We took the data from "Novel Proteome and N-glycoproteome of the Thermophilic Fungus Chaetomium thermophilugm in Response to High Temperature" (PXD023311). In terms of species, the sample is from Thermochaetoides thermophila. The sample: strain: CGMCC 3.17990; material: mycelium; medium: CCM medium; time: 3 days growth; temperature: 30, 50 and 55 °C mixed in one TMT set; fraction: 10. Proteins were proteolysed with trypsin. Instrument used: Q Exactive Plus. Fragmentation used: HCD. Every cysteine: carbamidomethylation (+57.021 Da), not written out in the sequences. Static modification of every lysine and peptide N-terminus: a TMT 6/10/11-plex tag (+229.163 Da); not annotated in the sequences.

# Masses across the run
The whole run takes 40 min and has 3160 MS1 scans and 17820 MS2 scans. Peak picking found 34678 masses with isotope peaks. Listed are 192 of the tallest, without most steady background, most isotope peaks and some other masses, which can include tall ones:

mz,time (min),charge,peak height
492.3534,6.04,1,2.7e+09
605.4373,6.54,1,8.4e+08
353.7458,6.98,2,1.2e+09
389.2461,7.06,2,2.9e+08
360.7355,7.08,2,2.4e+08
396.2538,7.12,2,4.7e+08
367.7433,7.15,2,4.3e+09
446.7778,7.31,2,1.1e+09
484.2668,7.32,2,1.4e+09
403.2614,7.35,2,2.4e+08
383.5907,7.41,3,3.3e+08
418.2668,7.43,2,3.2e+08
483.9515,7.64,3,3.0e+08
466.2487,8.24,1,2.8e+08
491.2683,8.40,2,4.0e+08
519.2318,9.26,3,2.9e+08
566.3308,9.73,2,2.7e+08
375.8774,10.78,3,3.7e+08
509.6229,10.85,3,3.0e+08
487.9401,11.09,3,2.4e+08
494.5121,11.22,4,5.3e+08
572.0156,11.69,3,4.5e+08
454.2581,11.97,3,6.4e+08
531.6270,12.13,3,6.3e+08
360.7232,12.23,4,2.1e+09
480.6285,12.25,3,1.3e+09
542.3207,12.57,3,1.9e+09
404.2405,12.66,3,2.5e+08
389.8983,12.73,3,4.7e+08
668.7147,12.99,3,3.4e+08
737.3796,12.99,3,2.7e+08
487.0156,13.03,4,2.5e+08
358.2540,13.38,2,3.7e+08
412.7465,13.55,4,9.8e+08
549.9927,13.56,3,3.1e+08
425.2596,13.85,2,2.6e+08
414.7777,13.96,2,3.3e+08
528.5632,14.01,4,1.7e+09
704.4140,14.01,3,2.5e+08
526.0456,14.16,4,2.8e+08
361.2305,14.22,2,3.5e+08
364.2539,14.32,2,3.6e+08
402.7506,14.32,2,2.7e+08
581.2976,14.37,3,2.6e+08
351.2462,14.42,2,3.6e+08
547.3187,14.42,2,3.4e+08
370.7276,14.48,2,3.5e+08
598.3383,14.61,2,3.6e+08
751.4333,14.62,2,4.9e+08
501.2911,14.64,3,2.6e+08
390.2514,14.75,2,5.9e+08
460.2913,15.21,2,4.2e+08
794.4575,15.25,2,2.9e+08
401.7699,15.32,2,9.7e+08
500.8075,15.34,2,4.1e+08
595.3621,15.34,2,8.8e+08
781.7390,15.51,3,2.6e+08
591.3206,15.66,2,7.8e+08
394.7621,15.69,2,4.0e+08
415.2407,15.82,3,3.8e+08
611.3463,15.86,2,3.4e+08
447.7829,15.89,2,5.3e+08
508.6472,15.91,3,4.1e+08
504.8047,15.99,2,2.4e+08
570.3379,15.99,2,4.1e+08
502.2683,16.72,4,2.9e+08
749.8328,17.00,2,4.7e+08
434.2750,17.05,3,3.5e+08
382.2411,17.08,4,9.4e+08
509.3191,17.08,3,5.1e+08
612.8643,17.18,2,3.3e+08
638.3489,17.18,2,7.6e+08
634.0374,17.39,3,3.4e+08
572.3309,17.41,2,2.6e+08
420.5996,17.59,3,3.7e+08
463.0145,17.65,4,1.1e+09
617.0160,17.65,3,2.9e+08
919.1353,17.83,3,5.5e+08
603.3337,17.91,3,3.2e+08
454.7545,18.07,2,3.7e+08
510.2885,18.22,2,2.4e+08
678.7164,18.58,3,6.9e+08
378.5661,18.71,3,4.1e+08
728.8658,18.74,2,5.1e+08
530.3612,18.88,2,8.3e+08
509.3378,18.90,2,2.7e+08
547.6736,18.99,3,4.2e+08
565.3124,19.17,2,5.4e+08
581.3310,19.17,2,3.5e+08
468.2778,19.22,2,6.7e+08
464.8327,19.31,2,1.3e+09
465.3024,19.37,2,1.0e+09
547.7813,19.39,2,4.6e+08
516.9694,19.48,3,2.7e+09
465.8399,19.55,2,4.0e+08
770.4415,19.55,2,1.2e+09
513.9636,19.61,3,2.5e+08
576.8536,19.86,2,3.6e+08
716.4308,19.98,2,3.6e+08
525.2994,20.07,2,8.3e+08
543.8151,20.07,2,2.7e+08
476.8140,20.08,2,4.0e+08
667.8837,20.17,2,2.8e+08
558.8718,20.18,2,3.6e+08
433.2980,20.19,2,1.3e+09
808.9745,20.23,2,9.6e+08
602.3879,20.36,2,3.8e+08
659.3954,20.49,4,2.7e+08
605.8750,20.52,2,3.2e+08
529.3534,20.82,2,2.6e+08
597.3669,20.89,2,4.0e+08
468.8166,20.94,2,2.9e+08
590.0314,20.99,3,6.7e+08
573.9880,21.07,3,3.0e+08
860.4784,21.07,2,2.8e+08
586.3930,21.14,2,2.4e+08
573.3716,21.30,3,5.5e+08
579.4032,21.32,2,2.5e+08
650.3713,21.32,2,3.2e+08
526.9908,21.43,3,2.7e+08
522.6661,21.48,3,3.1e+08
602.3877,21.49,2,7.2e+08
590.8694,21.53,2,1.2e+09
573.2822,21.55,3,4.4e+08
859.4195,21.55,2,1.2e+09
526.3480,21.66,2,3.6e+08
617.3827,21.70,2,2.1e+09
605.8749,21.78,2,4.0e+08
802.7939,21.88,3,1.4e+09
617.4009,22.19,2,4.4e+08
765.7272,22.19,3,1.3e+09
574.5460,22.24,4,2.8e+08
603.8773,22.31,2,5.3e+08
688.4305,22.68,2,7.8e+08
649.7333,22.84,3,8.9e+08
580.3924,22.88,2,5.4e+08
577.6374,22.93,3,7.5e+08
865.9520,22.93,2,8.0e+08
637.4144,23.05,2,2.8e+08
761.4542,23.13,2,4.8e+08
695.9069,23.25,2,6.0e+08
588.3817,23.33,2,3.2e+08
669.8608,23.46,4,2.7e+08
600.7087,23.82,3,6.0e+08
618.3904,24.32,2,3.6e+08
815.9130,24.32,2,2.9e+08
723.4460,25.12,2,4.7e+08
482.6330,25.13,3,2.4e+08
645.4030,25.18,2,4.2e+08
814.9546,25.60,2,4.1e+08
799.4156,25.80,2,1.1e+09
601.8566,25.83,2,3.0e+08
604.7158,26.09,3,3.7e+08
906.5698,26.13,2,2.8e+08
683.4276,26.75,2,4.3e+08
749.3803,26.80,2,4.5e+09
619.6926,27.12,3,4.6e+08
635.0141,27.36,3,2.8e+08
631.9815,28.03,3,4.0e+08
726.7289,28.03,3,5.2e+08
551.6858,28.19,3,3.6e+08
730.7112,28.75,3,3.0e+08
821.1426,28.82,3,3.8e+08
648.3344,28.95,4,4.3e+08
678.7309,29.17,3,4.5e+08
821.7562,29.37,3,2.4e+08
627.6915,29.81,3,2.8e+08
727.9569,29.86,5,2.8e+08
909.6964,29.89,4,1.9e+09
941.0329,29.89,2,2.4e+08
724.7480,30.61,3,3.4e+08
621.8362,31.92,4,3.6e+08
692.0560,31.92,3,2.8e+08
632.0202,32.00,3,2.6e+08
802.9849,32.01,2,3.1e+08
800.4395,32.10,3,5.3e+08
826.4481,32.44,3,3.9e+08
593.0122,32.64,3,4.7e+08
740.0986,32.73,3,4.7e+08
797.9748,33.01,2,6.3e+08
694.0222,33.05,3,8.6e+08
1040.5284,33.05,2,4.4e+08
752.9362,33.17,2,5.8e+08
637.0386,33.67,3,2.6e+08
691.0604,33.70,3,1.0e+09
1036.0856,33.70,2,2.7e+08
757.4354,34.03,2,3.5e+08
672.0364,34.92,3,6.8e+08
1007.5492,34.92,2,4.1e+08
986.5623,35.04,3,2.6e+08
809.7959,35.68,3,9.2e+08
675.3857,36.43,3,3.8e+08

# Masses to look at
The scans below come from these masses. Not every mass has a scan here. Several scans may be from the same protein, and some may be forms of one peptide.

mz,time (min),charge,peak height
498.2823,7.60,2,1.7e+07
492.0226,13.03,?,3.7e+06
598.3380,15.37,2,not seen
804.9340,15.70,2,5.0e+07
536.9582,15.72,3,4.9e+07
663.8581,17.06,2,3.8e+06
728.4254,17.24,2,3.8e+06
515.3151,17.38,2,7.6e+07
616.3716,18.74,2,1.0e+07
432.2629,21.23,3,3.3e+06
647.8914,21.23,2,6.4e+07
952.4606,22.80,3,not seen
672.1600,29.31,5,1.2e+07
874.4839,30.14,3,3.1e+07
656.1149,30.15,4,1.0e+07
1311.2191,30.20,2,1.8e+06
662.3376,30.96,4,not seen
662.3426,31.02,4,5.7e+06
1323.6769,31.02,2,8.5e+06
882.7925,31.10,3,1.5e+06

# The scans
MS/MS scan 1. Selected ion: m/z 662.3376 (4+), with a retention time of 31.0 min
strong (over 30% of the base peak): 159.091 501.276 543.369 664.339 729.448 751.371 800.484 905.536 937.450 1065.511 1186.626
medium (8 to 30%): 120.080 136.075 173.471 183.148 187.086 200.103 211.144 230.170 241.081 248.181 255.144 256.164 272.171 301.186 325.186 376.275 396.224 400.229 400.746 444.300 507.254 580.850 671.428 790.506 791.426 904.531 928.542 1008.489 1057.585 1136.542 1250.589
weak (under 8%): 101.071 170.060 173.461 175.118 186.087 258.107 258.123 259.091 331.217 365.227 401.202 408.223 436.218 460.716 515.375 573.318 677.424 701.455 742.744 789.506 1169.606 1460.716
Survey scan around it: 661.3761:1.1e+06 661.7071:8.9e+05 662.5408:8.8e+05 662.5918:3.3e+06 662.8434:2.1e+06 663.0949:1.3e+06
Peak identities:
ion	m/z
y1 +R	175.118
y2 +P	272.171
y3 +Q	400.229
y4 +T	501.276
y5 +Y	664.339
y6 +S	751.371
y7 +W	937.450
y8 +A	1008.489
y9 +G	1065.511
y10 +A	1136.542
y11 +N	1250.589
y13 +PL	1460.716
b1 +T	331.217
b2 +I	444.300
b3 +V	543.369
b4 +W	729.448
b5 +A	800.484
b6 +Q	928.542
b7 +E	1057.585
b8 +E	1186.626
y2-NH3	255.144
y7-NH3^2	460.716
b8-NH3	1169.606
a3	515.375
a4	701.455
int. PL-CO	183.148
int. NA	186.087
int. AQ	200.103
int. PL	211.144
int. EE-H2O	241.081
int. QE	258.107
int. WA	258.123
int. EE	259.091
int. PLN	325.186
int. PLNA	396.224
imm. Q	101.071
imm. Y	136.075
imm. W	159.091
whole tag	230.170
Peptide candidates:
- TIVWAQEEPLNAGAWSYTQPR	0.90

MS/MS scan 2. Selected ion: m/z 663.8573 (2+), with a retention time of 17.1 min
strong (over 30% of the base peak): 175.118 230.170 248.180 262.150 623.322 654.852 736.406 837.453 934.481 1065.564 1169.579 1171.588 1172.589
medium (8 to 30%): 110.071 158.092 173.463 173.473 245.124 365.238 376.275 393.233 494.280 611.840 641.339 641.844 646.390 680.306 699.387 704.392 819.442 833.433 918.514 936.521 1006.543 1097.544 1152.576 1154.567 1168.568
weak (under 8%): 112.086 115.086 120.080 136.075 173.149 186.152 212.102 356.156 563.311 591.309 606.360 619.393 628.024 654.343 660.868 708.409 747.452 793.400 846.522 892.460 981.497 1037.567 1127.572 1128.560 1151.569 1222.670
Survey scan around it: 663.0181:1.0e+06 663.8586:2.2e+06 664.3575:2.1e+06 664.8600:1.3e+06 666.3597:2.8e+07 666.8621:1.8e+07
Peak identities:
ion	m/z
y1 +R	175.118
y2 +S	262.150
y5 +TVE	591.309
y6 +L	704.392
y7 +E	833.433
y8 +T	934.481
b1 +Y	393.233
b2 +T	494.280
b3 +E	623.322
b4 +L	736.406
b5 +T	837.453
b6 +V	936.521
b7 +E	1065.564
y1-NH3	158.092
y2-NH3	245.124
b5-H2O	819.442
b6-H2O	918.514
a1	365.238
a4	708.409
a7	1037.567
precursor-H2O^2	654.852
imm. R-NH3	112.086
imm. Y	136.075
whole tag	230.170
Peptide candidates:
- YTELTVESR	0.99

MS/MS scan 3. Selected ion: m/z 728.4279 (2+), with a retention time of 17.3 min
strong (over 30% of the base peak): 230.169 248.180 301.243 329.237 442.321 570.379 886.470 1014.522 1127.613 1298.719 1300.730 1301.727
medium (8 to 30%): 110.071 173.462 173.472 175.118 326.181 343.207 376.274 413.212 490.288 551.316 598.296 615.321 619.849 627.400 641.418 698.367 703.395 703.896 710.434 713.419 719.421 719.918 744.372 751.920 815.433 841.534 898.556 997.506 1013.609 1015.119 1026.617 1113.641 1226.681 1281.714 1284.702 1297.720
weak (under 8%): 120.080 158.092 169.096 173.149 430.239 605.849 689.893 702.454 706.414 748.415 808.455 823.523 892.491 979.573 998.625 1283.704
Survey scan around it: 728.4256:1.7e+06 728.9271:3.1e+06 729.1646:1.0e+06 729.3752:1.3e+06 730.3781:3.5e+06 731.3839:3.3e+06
Peak identities:
ion	m/z
y1 +R	175.118
y3 +PA	343.207
y4 +S	430.239
y6 +GQ	615.321
y8 +SI	815.433
y9 +A	886.470
y10 +Q	1014.522
y11 +L	1127.613
b1 +V	329.237
b2 +L	442.321
b3 +Q	570.379
b4 +A	641.418
b6 +SI	841.534
b7 +G	898.556
b8 +Q	1026.617
b9 +S	1113.641
y1-NH3	158.092
y3-NH3	326.181
y4-NH3	413.212
y6-NH3	598.296
y10-NH3	997.506
b5-H2O	710.434
b6-H2O	823.523
a1	301.243
precursor-H2O^2	719.421
precursor-NH3^2	719.918
int. PA	169.096
whole tag	230.169
Peptide candidates:
- VLQASIGQSPAR	0.99

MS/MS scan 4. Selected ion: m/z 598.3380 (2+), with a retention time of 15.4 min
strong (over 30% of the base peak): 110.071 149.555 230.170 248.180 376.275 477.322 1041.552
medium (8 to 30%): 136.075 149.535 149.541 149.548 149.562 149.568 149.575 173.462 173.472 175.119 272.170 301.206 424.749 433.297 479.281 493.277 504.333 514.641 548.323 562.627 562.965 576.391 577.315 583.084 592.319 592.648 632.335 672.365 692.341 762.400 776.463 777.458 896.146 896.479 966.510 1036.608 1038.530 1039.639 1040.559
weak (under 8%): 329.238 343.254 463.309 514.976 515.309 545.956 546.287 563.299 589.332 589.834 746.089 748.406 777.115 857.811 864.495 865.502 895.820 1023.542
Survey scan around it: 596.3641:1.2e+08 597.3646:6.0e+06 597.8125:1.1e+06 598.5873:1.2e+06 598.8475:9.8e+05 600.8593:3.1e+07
Peak identities:
ion	m/z
y1 +K	376.275
y2 +G	433.297
y3 +A	504.333
y5 +ED	748.406
b1 +A	301.206
b3 +FE	577.315
b4 +D	692.341
precursor-H2O^2	589.332
whole tag	230.170
precursor-H2O^2+i	589.834
Peptide candidates:
- AFEDAGK	0.90

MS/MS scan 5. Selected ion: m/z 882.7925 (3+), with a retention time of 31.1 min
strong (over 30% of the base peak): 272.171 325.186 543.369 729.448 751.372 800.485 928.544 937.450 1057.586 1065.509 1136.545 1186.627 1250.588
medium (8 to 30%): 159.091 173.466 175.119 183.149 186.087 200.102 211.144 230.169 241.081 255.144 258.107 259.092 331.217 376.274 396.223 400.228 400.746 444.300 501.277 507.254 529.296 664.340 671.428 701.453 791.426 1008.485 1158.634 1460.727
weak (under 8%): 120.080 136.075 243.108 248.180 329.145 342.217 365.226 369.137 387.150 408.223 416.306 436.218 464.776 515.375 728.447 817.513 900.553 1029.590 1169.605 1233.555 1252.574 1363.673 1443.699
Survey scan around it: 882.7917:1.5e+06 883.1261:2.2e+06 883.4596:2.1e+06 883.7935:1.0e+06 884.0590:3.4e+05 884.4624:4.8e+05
Same neutral mass as scan 1, in a different charge state and at about the same time. Shared peaks include that scan's y5, y6, y7, y8, y9, y10, y11 and y13.
Peak identities:
ion	m/z
y1 +R	175.119
y2 +P	272.171
y3 +Q	400.228
y4 +T	501.277
y5 +Y	664.340
y6 +S	751.372
y7 +W	937.450
y8 +A	1008.485
y9 +G	1065.509
y10 +A	1136.545
y11 +N	1250.588
y12 +L	1363.673
y13 +P	1460.727
b1 +T	331.217
b2 +I	444.300
b3 +V	543.369
b4 +W	729.448
b5 +A	800.485
b6 +Q	928.544
b7 +E	1057.586
b8 +E	1186.627
y2-NH3	255.144
y11-NH3	1233.555
y13-NH3	1443.699
b8-NH3	1169.605
a2	416.306
a3	515.375
a4	701.453
a6	900.553
a7	1029.590
a8	1158.634
int. PL-CO	183.149
int. NA	186.087
int. AQ	200.102
int. PL	211.144
int. EE-H2O	241.081
int. NAG	243.108
int. QE	258.107
int. EE	259.092
int. PLN	325.186
int. AQE	329.145
int. QEE-H2O	369.137
int. QEE	387.150
int. PLNA	396.223
imm. Y	136.075
imm. W	159.091
whole tag	230.169
Peptide candidates:
- TIVWAQEEPLNAGAWSYTQPR	0.90

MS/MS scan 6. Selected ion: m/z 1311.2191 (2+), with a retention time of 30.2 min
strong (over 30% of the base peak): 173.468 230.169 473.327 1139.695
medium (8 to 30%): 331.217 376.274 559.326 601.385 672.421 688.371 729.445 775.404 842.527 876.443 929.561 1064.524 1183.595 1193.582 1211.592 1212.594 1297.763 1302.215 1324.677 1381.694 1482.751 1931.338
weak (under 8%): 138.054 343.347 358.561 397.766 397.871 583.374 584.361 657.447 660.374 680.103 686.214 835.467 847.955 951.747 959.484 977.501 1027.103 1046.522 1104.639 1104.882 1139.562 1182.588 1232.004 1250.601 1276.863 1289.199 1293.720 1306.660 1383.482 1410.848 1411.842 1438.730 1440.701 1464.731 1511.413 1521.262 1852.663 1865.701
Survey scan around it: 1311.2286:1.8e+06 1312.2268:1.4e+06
Peak identities:
ion	m/z
y1 +K	376.274
y2 +P	473.327
y3 +Q	601.385
y4 +A	672.421
y5 +G	729.445
y6 +L	842.527
y7 +S	929.561
y9 +PL	1139.695
y11 +GT	1297.763
y12 +I	1410.848
b1 +T	331.217
b3 +ID	559.326
b4 +E	688.371
b5 +S	775.404
b6 +T	876.443
b7 +T	977.501
b8 +S	1064.524
b9 +F	1211.592
b10 +I	1324.677
b11 +G	1381.694
b12 +T	1482.751
y3-H2O	583.374
y3-NH3	584.361
b7-H2O	959.484
b8-H2O	1046.522
b9-H2O	1193.582
b10-H2O	1306.660
b12-H2O	1464.731
a4	660.374
a9	1183.595
precursor-H2O^2	1302.215
whole tag	230.169
b9+i	1212.594
y12+i	1411.842
Peptide candidates:
- TIDESTTSFIGTPLSLGAQPK	0.99

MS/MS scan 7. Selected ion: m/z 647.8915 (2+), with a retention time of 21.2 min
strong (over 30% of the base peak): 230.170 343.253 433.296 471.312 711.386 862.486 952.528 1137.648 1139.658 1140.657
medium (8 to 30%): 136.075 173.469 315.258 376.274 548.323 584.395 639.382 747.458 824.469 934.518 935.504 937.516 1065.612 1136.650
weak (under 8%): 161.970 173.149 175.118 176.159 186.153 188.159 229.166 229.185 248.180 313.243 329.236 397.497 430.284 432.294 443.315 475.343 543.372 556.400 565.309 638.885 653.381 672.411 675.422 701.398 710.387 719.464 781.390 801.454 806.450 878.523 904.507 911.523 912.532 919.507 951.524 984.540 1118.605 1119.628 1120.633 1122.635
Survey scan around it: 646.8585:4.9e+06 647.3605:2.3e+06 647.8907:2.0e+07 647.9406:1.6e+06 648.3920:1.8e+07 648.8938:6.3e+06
Peak identities:
ion	m/z
y1 +K	376.274
y2 +G	433.296
y3 +D	548.323
y4 +Y	711.386
y5 +L	824.469
y6 +Q	952.528
b1 +I	343.253
b2 +Q	471.312
b3 +L	584.395
b4 +Y	747.458
b5 +D	862.486
b6 +G	919.507
y6-H2O	934.518
y6-NH3	935.504
a1	315.258
a2	443.315
a3	556.400
a4	719.464
precursor-H2O^2	638.885
precursor-NH3^2	639.382
imm. Y	136.075
whole tag	230.170
Peptide candidates:
- IQLYDGK	0.99

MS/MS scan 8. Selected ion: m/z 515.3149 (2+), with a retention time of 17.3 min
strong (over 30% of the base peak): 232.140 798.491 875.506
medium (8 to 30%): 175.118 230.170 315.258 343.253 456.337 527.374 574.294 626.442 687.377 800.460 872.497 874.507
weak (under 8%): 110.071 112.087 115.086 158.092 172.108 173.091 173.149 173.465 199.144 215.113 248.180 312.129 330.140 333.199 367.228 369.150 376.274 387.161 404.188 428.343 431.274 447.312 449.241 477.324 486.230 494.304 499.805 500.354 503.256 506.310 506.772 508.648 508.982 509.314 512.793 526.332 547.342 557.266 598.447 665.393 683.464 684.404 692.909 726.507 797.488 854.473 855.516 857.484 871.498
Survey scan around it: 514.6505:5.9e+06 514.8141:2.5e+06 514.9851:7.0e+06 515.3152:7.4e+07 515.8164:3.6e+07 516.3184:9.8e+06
Peak identities:
ion	m/z
y1 +R	175.118
y2 +G	232.140
y4 +GD	404.188
y5 +V	503.256
y6 +A	574.294
y7 +I	687.377
b1 +I	343.253
b2 +I	456.337
b3 +A	527.374
b4 +V	626.442
b5 +G	683.464
b6 +D	798.491
b7 +G	855.516
y1-NH3	158.092
y2-NH3	215.113
y3-NH3	330.140
y4-NH3	387.161
y5-NH3	486.230
y6-NH3	557.266
a1	315.258
a2	428.343
a4	598.447
precursor-H2O^2	506.310
imm. R-NH3	112.087
whole tag	230.170
Peptide candidates:
- IIAVGDGR	0.99

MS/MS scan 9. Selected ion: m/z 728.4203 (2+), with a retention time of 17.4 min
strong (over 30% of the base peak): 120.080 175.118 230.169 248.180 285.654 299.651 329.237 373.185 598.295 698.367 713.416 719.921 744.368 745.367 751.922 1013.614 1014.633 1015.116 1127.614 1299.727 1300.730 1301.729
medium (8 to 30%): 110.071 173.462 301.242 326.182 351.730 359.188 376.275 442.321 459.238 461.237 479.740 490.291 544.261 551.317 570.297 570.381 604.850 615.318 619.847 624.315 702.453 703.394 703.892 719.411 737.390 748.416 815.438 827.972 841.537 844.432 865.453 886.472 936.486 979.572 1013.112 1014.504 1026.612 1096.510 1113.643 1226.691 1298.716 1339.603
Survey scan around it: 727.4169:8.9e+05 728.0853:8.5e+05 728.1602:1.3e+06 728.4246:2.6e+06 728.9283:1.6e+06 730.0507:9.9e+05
The same precursor as scan 3 and at about the same time. The peaks in common include that scan's b6, b8, b9, y1, y6, y8, y9 and y11.
Peak identities:
ion	m/z
y1 +R	175.118
y6	615.318
y8 +SI	815.438
y9 +A	886.472
y11 +LQ	1127.614
b1 +V	329.237
b2 +L	442.321
b3 +Q	570.381
b6 +ASI	841.537
b8 +GQ	1026.612
b9 +S	1113.643
y3-NH3	326.182
y6-NH3	598.295
y6-NH3^2	299.651
a1	301.242
whole tag	230.169
Peptide candidates:
- VLQASIGQSPAR	0.90

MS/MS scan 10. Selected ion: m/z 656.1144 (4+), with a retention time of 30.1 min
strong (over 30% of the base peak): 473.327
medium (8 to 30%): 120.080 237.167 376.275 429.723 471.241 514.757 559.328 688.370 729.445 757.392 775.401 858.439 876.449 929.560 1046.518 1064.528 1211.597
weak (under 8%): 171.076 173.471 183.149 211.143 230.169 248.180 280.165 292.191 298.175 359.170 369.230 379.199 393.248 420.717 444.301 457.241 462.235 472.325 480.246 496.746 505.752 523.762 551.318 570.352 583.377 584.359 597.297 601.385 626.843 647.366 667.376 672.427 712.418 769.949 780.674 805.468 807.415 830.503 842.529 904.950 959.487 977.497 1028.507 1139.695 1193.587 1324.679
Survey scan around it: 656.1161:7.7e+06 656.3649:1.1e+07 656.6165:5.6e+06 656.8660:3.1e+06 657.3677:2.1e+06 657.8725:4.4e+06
The same neutral mass as scan 6, at another charge and at about the same time. Shared peaks include that scan's y1, y2, y3, y4, y5, y6, y7 and y9.
Peak identities:
ion	m/z
y1 +K	376.275
y2 +P	473.327
y2^2	237.167
y3 +Q	601.385
y4 +A	672.427
y5 +G	729.445
y6 +L	842.529
y7 +S	929.560
y9 +PL	1139.695
y9^2	570.352
b2 +TI	444.301
b3 +D	559.328
b4 +E	688.370
b5 +S	775.401
b6 +T	876.449
b7 +T	977.497
b8 +S	1064.528
b9 +F	1211.597
b10 +I	1324.679
y3-H2O	583.377
y3-NH3	584.359
y5-NH3	712.418
b5-H2O	757.392
b6-H2O	858.439
b7-H2O	959.487
b8-H2O	1046.518
b9-H2O	1193.587
int. PL-CO	183.149
int. PL	211.143
int. PLS-H2O	280.165
int. PLS	298.175
imm. F	120.080
whole tag	230.169
Peptide candidates:
- TIDESTTSFIGTPLSLGAQPK	0.99

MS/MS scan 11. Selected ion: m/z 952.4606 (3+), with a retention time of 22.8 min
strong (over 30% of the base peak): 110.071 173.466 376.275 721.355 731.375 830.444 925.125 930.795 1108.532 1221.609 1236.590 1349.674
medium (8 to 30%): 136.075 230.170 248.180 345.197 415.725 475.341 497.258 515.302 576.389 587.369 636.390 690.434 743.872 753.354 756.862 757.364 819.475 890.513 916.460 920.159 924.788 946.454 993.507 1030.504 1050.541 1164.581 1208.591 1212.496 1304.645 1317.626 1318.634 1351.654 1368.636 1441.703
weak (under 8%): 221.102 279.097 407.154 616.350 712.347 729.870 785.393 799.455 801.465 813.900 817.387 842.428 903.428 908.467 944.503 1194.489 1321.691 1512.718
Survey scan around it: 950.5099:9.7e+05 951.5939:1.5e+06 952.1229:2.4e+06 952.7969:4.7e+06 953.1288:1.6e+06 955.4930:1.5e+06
Peak identities:
ion	m/z
y1 +K	376.275
y2 +V	475.341
y3 +T	576.389
y4 +N	690.434
y5 +E	819.475
y6 +A	890.513
y7 +C	1050.541
y8 +N	1164.581
y9 +G	1221.609
y10 +M(+15.99)	1368.636
y11^2 +H	753.354
b1 +D	345.197
b3 +GL	515.302
b4 +T	616.350
b5 +D	731.375
b6 +V	830.444
b7 +Y	993.507
b8 +D	1108.532
b9 +Q	1236.590
b10 +I	1349.674
b11^2 +H	743.872
b12^2 +M(+15.99)	817.387
y5-H2O	801.465
y10-CH4SO	1304.645
y11-CH4SO	1441.703
y11-CH4SO^2	721.355
a9	1208.591
precursor-CH4SO^3	930.795
precursor-NH3^3	946.454
int. YD	279.097
int. YDQ	407.154
imm. H	110.071
imm. Y	136.075
whole tag	230.170
Peptide candidates:
- DGLTDVYDQIHM(+15.99)GNCAENTVK isolated at M+1	0.99

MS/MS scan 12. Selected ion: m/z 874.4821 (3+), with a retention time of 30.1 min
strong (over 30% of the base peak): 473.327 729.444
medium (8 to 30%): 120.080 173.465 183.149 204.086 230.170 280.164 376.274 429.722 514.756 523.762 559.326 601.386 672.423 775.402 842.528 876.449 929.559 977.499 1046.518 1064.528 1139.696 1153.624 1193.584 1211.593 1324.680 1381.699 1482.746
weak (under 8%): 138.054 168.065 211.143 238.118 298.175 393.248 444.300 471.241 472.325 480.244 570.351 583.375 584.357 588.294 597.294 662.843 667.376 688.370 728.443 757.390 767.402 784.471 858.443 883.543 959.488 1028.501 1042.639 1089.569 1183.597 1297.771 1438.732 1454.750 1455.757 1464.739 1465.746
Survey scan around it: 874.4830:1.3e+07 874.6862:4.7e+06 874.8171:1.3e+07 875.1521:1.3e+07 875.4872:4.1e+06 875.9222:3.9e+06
Same neutral mass as scan 6, in a different charge state and at about the same time. Recurring here: scan 6's y2, y3, y4, y5, y6, y7, y9 and y11.
Peak identities:
ion	m/z
y1 +K	376.274
y2 +P	473.327
y3 +Q	601.386
y4 +A	672.423
y5 +G	729.444
y6 +L	842.528
y7 +S	929.559
y8 +L	1042.639
y9 +P	1139.696
y9^2	570.351
y11 +GT	1297.771
y19^2	1089.569
b2 +TI	444.300
b3 +D	559.326
b4 +E	688.370
b5 +S	775.402
b6 +T	876.449
b7 +T	977.499
b8 +S	1064.528
b9 +F	1211.593
b10 +I	1324.680
b11 +G	1381.699
b12 +T	1482.746
y3-H2O	583.375
y3-NH3	584.357
b5-H2O	757.390
b6-H2O	858.443
b7-H2O	959.488
b8-H2O	1046.518
b9-H2O	1193.584
b12-H2O	1464.739
a9	1183.597
a12	1454.750
int. PL-CO	183.149
int. PL	211.143
int. PLS-H2O	280.164
int. PLS	298.175
imm. F	120.080
whole tag	230.170
a12+i	1455.757
b12-H2O+i	1465.746
Peptide candidates:
- TIDESTTSFIGTPLSLGAQPK	0.99

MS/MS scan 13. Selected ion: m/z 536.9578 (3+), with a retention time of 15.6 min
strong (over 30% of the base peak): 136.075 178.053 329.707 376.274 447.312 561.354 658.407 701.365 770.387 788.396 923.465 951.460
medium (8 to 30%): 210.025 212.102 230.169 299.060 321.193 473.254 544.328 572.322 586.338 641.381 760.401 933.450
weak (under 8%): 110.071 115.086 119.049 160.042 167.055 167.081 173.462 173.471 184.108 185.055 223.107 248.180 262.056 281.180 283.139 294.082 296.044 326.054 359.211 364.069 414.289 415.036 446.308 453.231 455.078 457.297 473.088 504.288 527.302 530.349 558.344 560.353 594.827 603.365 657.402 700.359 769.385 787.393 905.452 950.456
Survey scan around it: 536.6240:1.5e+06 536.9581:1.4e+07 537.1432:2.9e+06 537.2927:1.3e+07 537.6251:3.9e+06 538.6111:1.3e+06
Peak identities:
ion	m/z
y1 +K	376.274
y2 +A	447.312
y3 +N	561.354
y3^2	281.180
y4 +P	658.407
y4^2	329.707
b1 +E	359.211
b2 +N	473.254
b3 +L	586.338
b4 +D	701.365
b5 +S	788.396
b6 +Y	951.460
y3-NH3	544.328
y4-NH3	641.381
y4-NH3^2	321.193
b5-H2O	770.387
b6-H2O	933.450
a3	558.344
a5	760.401
a6	923.465
int. PN-CO	184.108
int. PN	212.102
int. PNA	283.139
imm. Y	136.075
whole tag	230.169
Peptide candidates:
- ENLDSYPNAK	0.99

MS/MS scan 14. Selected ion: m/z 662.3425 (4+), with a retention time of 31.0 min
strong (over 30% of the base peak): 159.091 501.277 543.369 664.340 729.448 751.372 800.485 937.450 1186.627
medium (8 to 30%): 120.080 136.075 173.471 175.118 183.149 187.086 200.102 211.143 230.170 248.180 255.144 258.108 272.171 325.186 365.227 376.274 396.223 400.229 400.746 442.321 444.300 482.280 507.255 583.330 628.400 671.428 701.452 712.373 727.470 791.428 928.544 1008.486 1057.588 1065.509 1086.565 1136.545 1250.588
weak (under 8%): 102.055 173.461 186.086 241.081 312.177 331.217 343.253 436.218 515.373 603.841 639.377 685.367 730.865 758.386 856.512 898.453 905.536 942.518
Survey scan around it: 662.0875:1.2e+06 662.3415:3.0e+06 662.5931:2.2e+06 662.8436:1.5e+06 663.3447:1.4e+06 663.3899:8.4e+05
The same neutral mass as scan 5, in a different charge state and at about the same time. Recurring here: scan 5's y4, y5, y6, y7, y8, y9, y10 and y11.
Peak identities:
ion	m/z
y1 +R	175.118
y2 +P	272.171
y3 +Q	400.229
y4 +T	501.277
y5 +Y	664.340
y6 +S	751.372
y7 +W	937.450
y8 +A	1008.486
y9 +G	1065.509
y10 +A	1136.545
y11 +N	1250.588
y13^2 +PL	730.865
b1 +T	331.217
b2 +I	444.300
b3 +V	543.369
b4 +W	729.448
b5 +A	800.485
b6 +Q	928.544
b7 +E	1057.588
b8 +E	1186.627
y2-NH3	255.144
a3	515.373
a4	701.452
int. PL-CO	183.149
int. NA	186.086
int. AQ	200.102
int. PL	211.143
int. QE	258.108
int. PLN	325.186
int. PLNA	396.223
imm. E	102.055
imm. Y	136.075
imm. W	159.091
whole tag	230.170
Peptide candidates:
- TIVWAQEEPLNAGAWSYTQPR	0.99

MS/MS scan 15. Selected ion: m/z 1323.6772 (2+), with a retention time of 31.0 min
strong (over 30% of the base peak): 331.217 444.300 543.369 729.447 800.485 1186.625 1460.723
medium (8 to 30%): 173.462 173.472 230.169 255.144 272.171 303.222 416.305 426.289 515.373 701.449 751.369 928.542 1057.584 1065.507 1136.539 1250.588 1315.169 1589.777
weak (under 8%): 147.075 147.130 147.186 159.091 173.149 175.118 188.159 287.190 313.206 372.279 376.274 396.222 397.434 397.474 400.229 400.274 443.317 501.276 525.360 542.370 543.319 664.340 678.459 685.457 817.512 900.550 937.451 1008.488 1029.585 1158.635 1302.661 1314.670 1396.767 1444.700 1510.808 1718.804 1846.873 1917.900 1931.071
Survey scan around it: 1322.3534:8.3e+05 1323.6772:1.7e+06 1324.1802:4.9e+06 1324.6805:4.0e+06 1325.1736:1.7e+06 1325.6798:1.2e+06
The same neutral mass as scan 14, in a different charge state and at about the same time. Shared peaks include scan 14's y4, y5, y6, y7, y8, y9, y10 and y11.
Peak identities:
ion	m/z
y1 +R	175.118
y2 +P	272.171
y3 +Q	400.229
y4 +T	501.276
y5 +Y	664.340
y6 +S	751.369
y7 +W	937.451
y8 +A	1008.488
y9 +G	1065.507
y10 +A	1136.539
y11 +N	1250.588
y13 +PL	1460.723
y14 +E	1589.777
y15 +E	1718.804
y16 +Q	1846.873
y17 +A	1917.900
b1 +T	331.217
b2 +I	444.300
b3 +V	543.369
b4 +W	729.447
b5 +A	800.485
b6 +Q	928.542
b7 +E	1057.584
b8 +E	1186.625
b10 +PL	1396.767
b11 +N	1510.808
y2-NH3	255.144
b2-H2O	426.289
b3-H2O	525.360
a1	303.222
a2	416.305
a3	515.373
a4	701.449
a6	900.550
a7	1029.585
a8	1158.635
precursor-H2O^2	1314.670
precursor-NH3^2	1315.169
int. PLNA	396.222
imm. W	159.091
whole tag	230.169
Peptide candidates:
- TIVWAQEEPLNAGAWSYTQPR	0.99

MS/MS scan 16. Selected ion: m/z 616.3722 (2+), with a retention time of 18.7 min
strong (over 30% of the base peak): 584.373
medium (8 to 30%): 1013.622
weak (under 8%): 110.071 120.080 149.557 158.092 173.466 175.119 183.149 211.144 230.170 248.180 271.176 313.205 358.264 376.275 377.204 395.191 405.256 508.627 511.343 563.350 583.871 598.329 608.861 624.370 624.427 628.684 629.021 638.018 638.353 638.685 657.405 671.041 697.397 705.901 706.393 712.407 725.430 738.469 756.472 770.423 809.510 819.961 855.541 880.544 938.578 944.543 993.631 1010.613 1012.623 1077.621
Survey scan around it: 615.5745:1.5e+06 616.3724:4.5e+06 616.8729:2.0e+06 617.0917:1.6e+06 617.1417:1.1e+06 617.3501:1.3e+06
Peak identities:
ion	m/z
y1 +R	175.119
y6	657.405
y7 +V	756.472
y8 +V	855.541
b1 +M(+15.99)	377.204
b7	944.543
y1-NH3	158.092
y2-NH3	271.176
b3-CH4SO	511.343
b4-CH4SO	624.427
b5-CH4SO	738.469
b6-CH4SO	809.510
b7-CH4SO	880.544
b8-CH4SO	993.631
precursor-CH4SO^2	584.373
whole tag	230.170
Peptide candidates:
- M(+15.99)VVLNAAIR	0.90

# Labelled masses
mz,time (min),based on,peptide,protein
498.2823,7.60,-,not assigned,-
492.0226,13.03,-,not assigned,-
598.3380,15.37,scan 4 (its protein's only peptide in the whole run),AFEDAGK,Uncharacterized protein (G0S440) (rests on one peptide)
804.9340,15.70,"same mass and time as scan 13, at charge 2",ENLDSYPNAK,"2-oxoglutarate dehydrogenase, mitochondrial (G0RZ09)"
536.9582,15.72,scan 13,ENLDSYPNAK,"2-oxoglutarate dehydrogenase, mitochondrial (G0RZ09)"
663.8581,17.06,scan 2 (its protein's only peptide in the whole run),YTELTVESR,AAA+ ATPase domain-containing protein (G0SI18) (rests on one peptide)
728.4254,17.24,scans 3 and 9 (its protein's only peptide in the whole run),VLQASIGQSPAR,acetyl-CoA C-acetyltransferase (G0S665) (rests on one peptide)
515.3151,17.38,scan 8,IIAVGDGR,Putative actin cortical patch component protein (G0S9J1)
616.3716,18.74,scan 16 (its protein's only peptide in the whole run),M(+15.99)VVLNAAIR,Dehydrogenase-like protein (G0S7S4) (rests on one peptide)
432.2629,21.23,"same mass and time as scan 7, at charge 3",IQLYDGK,Putative actin cortical patch component protein (G0S9J1)
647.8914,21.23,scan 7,IQLYDGK,Putative actin cortical patch component protein (G0S9J1)
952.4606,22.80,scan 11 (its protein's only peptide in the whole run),DGLTDVYDQIHM(+15.99)GNCAENTVK isolated at M+1,acetyl-CoA C-acetyltransferase (G0S665) (rests on one peptide)
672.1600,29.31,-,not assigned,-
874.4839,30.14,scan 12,TIDESTTSFIGTPLSLGAQPK,Putative actin cortical patch component protein (G0S9J1)
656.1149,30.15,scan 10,TIDESTTSFIGTPLSLGAQPK,Putative actin cortical patch component protein (G0S9J1)
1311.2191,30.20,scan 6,TIDESTTSFIGTPLSLGAQPK,Putative actin cortical patch component protein (G0S9J1)
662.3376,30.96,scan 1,TIVWAQEEPLNAGAWSYTQPR,"2-oxoglutarate dehydrogenase, mitochondrial (G0RZ09)"
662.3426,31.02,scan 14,TIVWAQEEPLNAGAWSYTQPR,"2-oxoglutarate dehydrogenase, mitochondrial (G0RZ09)"
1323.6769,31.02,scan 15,TIVWAQEEPLNAGAWSYTQPR,"2-oxoglutarate dehydrogenase, mitochondrial (G0RZ09)"
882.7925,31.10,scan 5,TIVWAQEEPLNAGAWSYTQPR,"2-oxoglutarate dehydrogenase, mitochondrial (G0RZ09)"

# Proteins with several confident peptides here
- Scans 1, 5, 13, 14 and 15: 2 peptides of 2-oxoglutarate dehydrogenase, mitochondrial (CTHT_0001270, G0RZ09, Chaetomium thermophilum). These scans cover residues 955-985 of its 1042 residues.
- Scans 3, 9 and 11: 2 peptides of acetyl-CoA C-acetyltransferase (CTHT_0034340, G0S665, Chaetomium thermophilum). These scans cover residues 88-99 and 178-198 of its 428 residues.
- Scans 6, 7, 8, 10 and 12: 3 peptides of Putative actin cortical patch component protein (CTHT_0046070, G0S9J1, Chaetomium thermophilum). These scans cover residues 116-123, 213-219 and 395-415 of its 613 residues.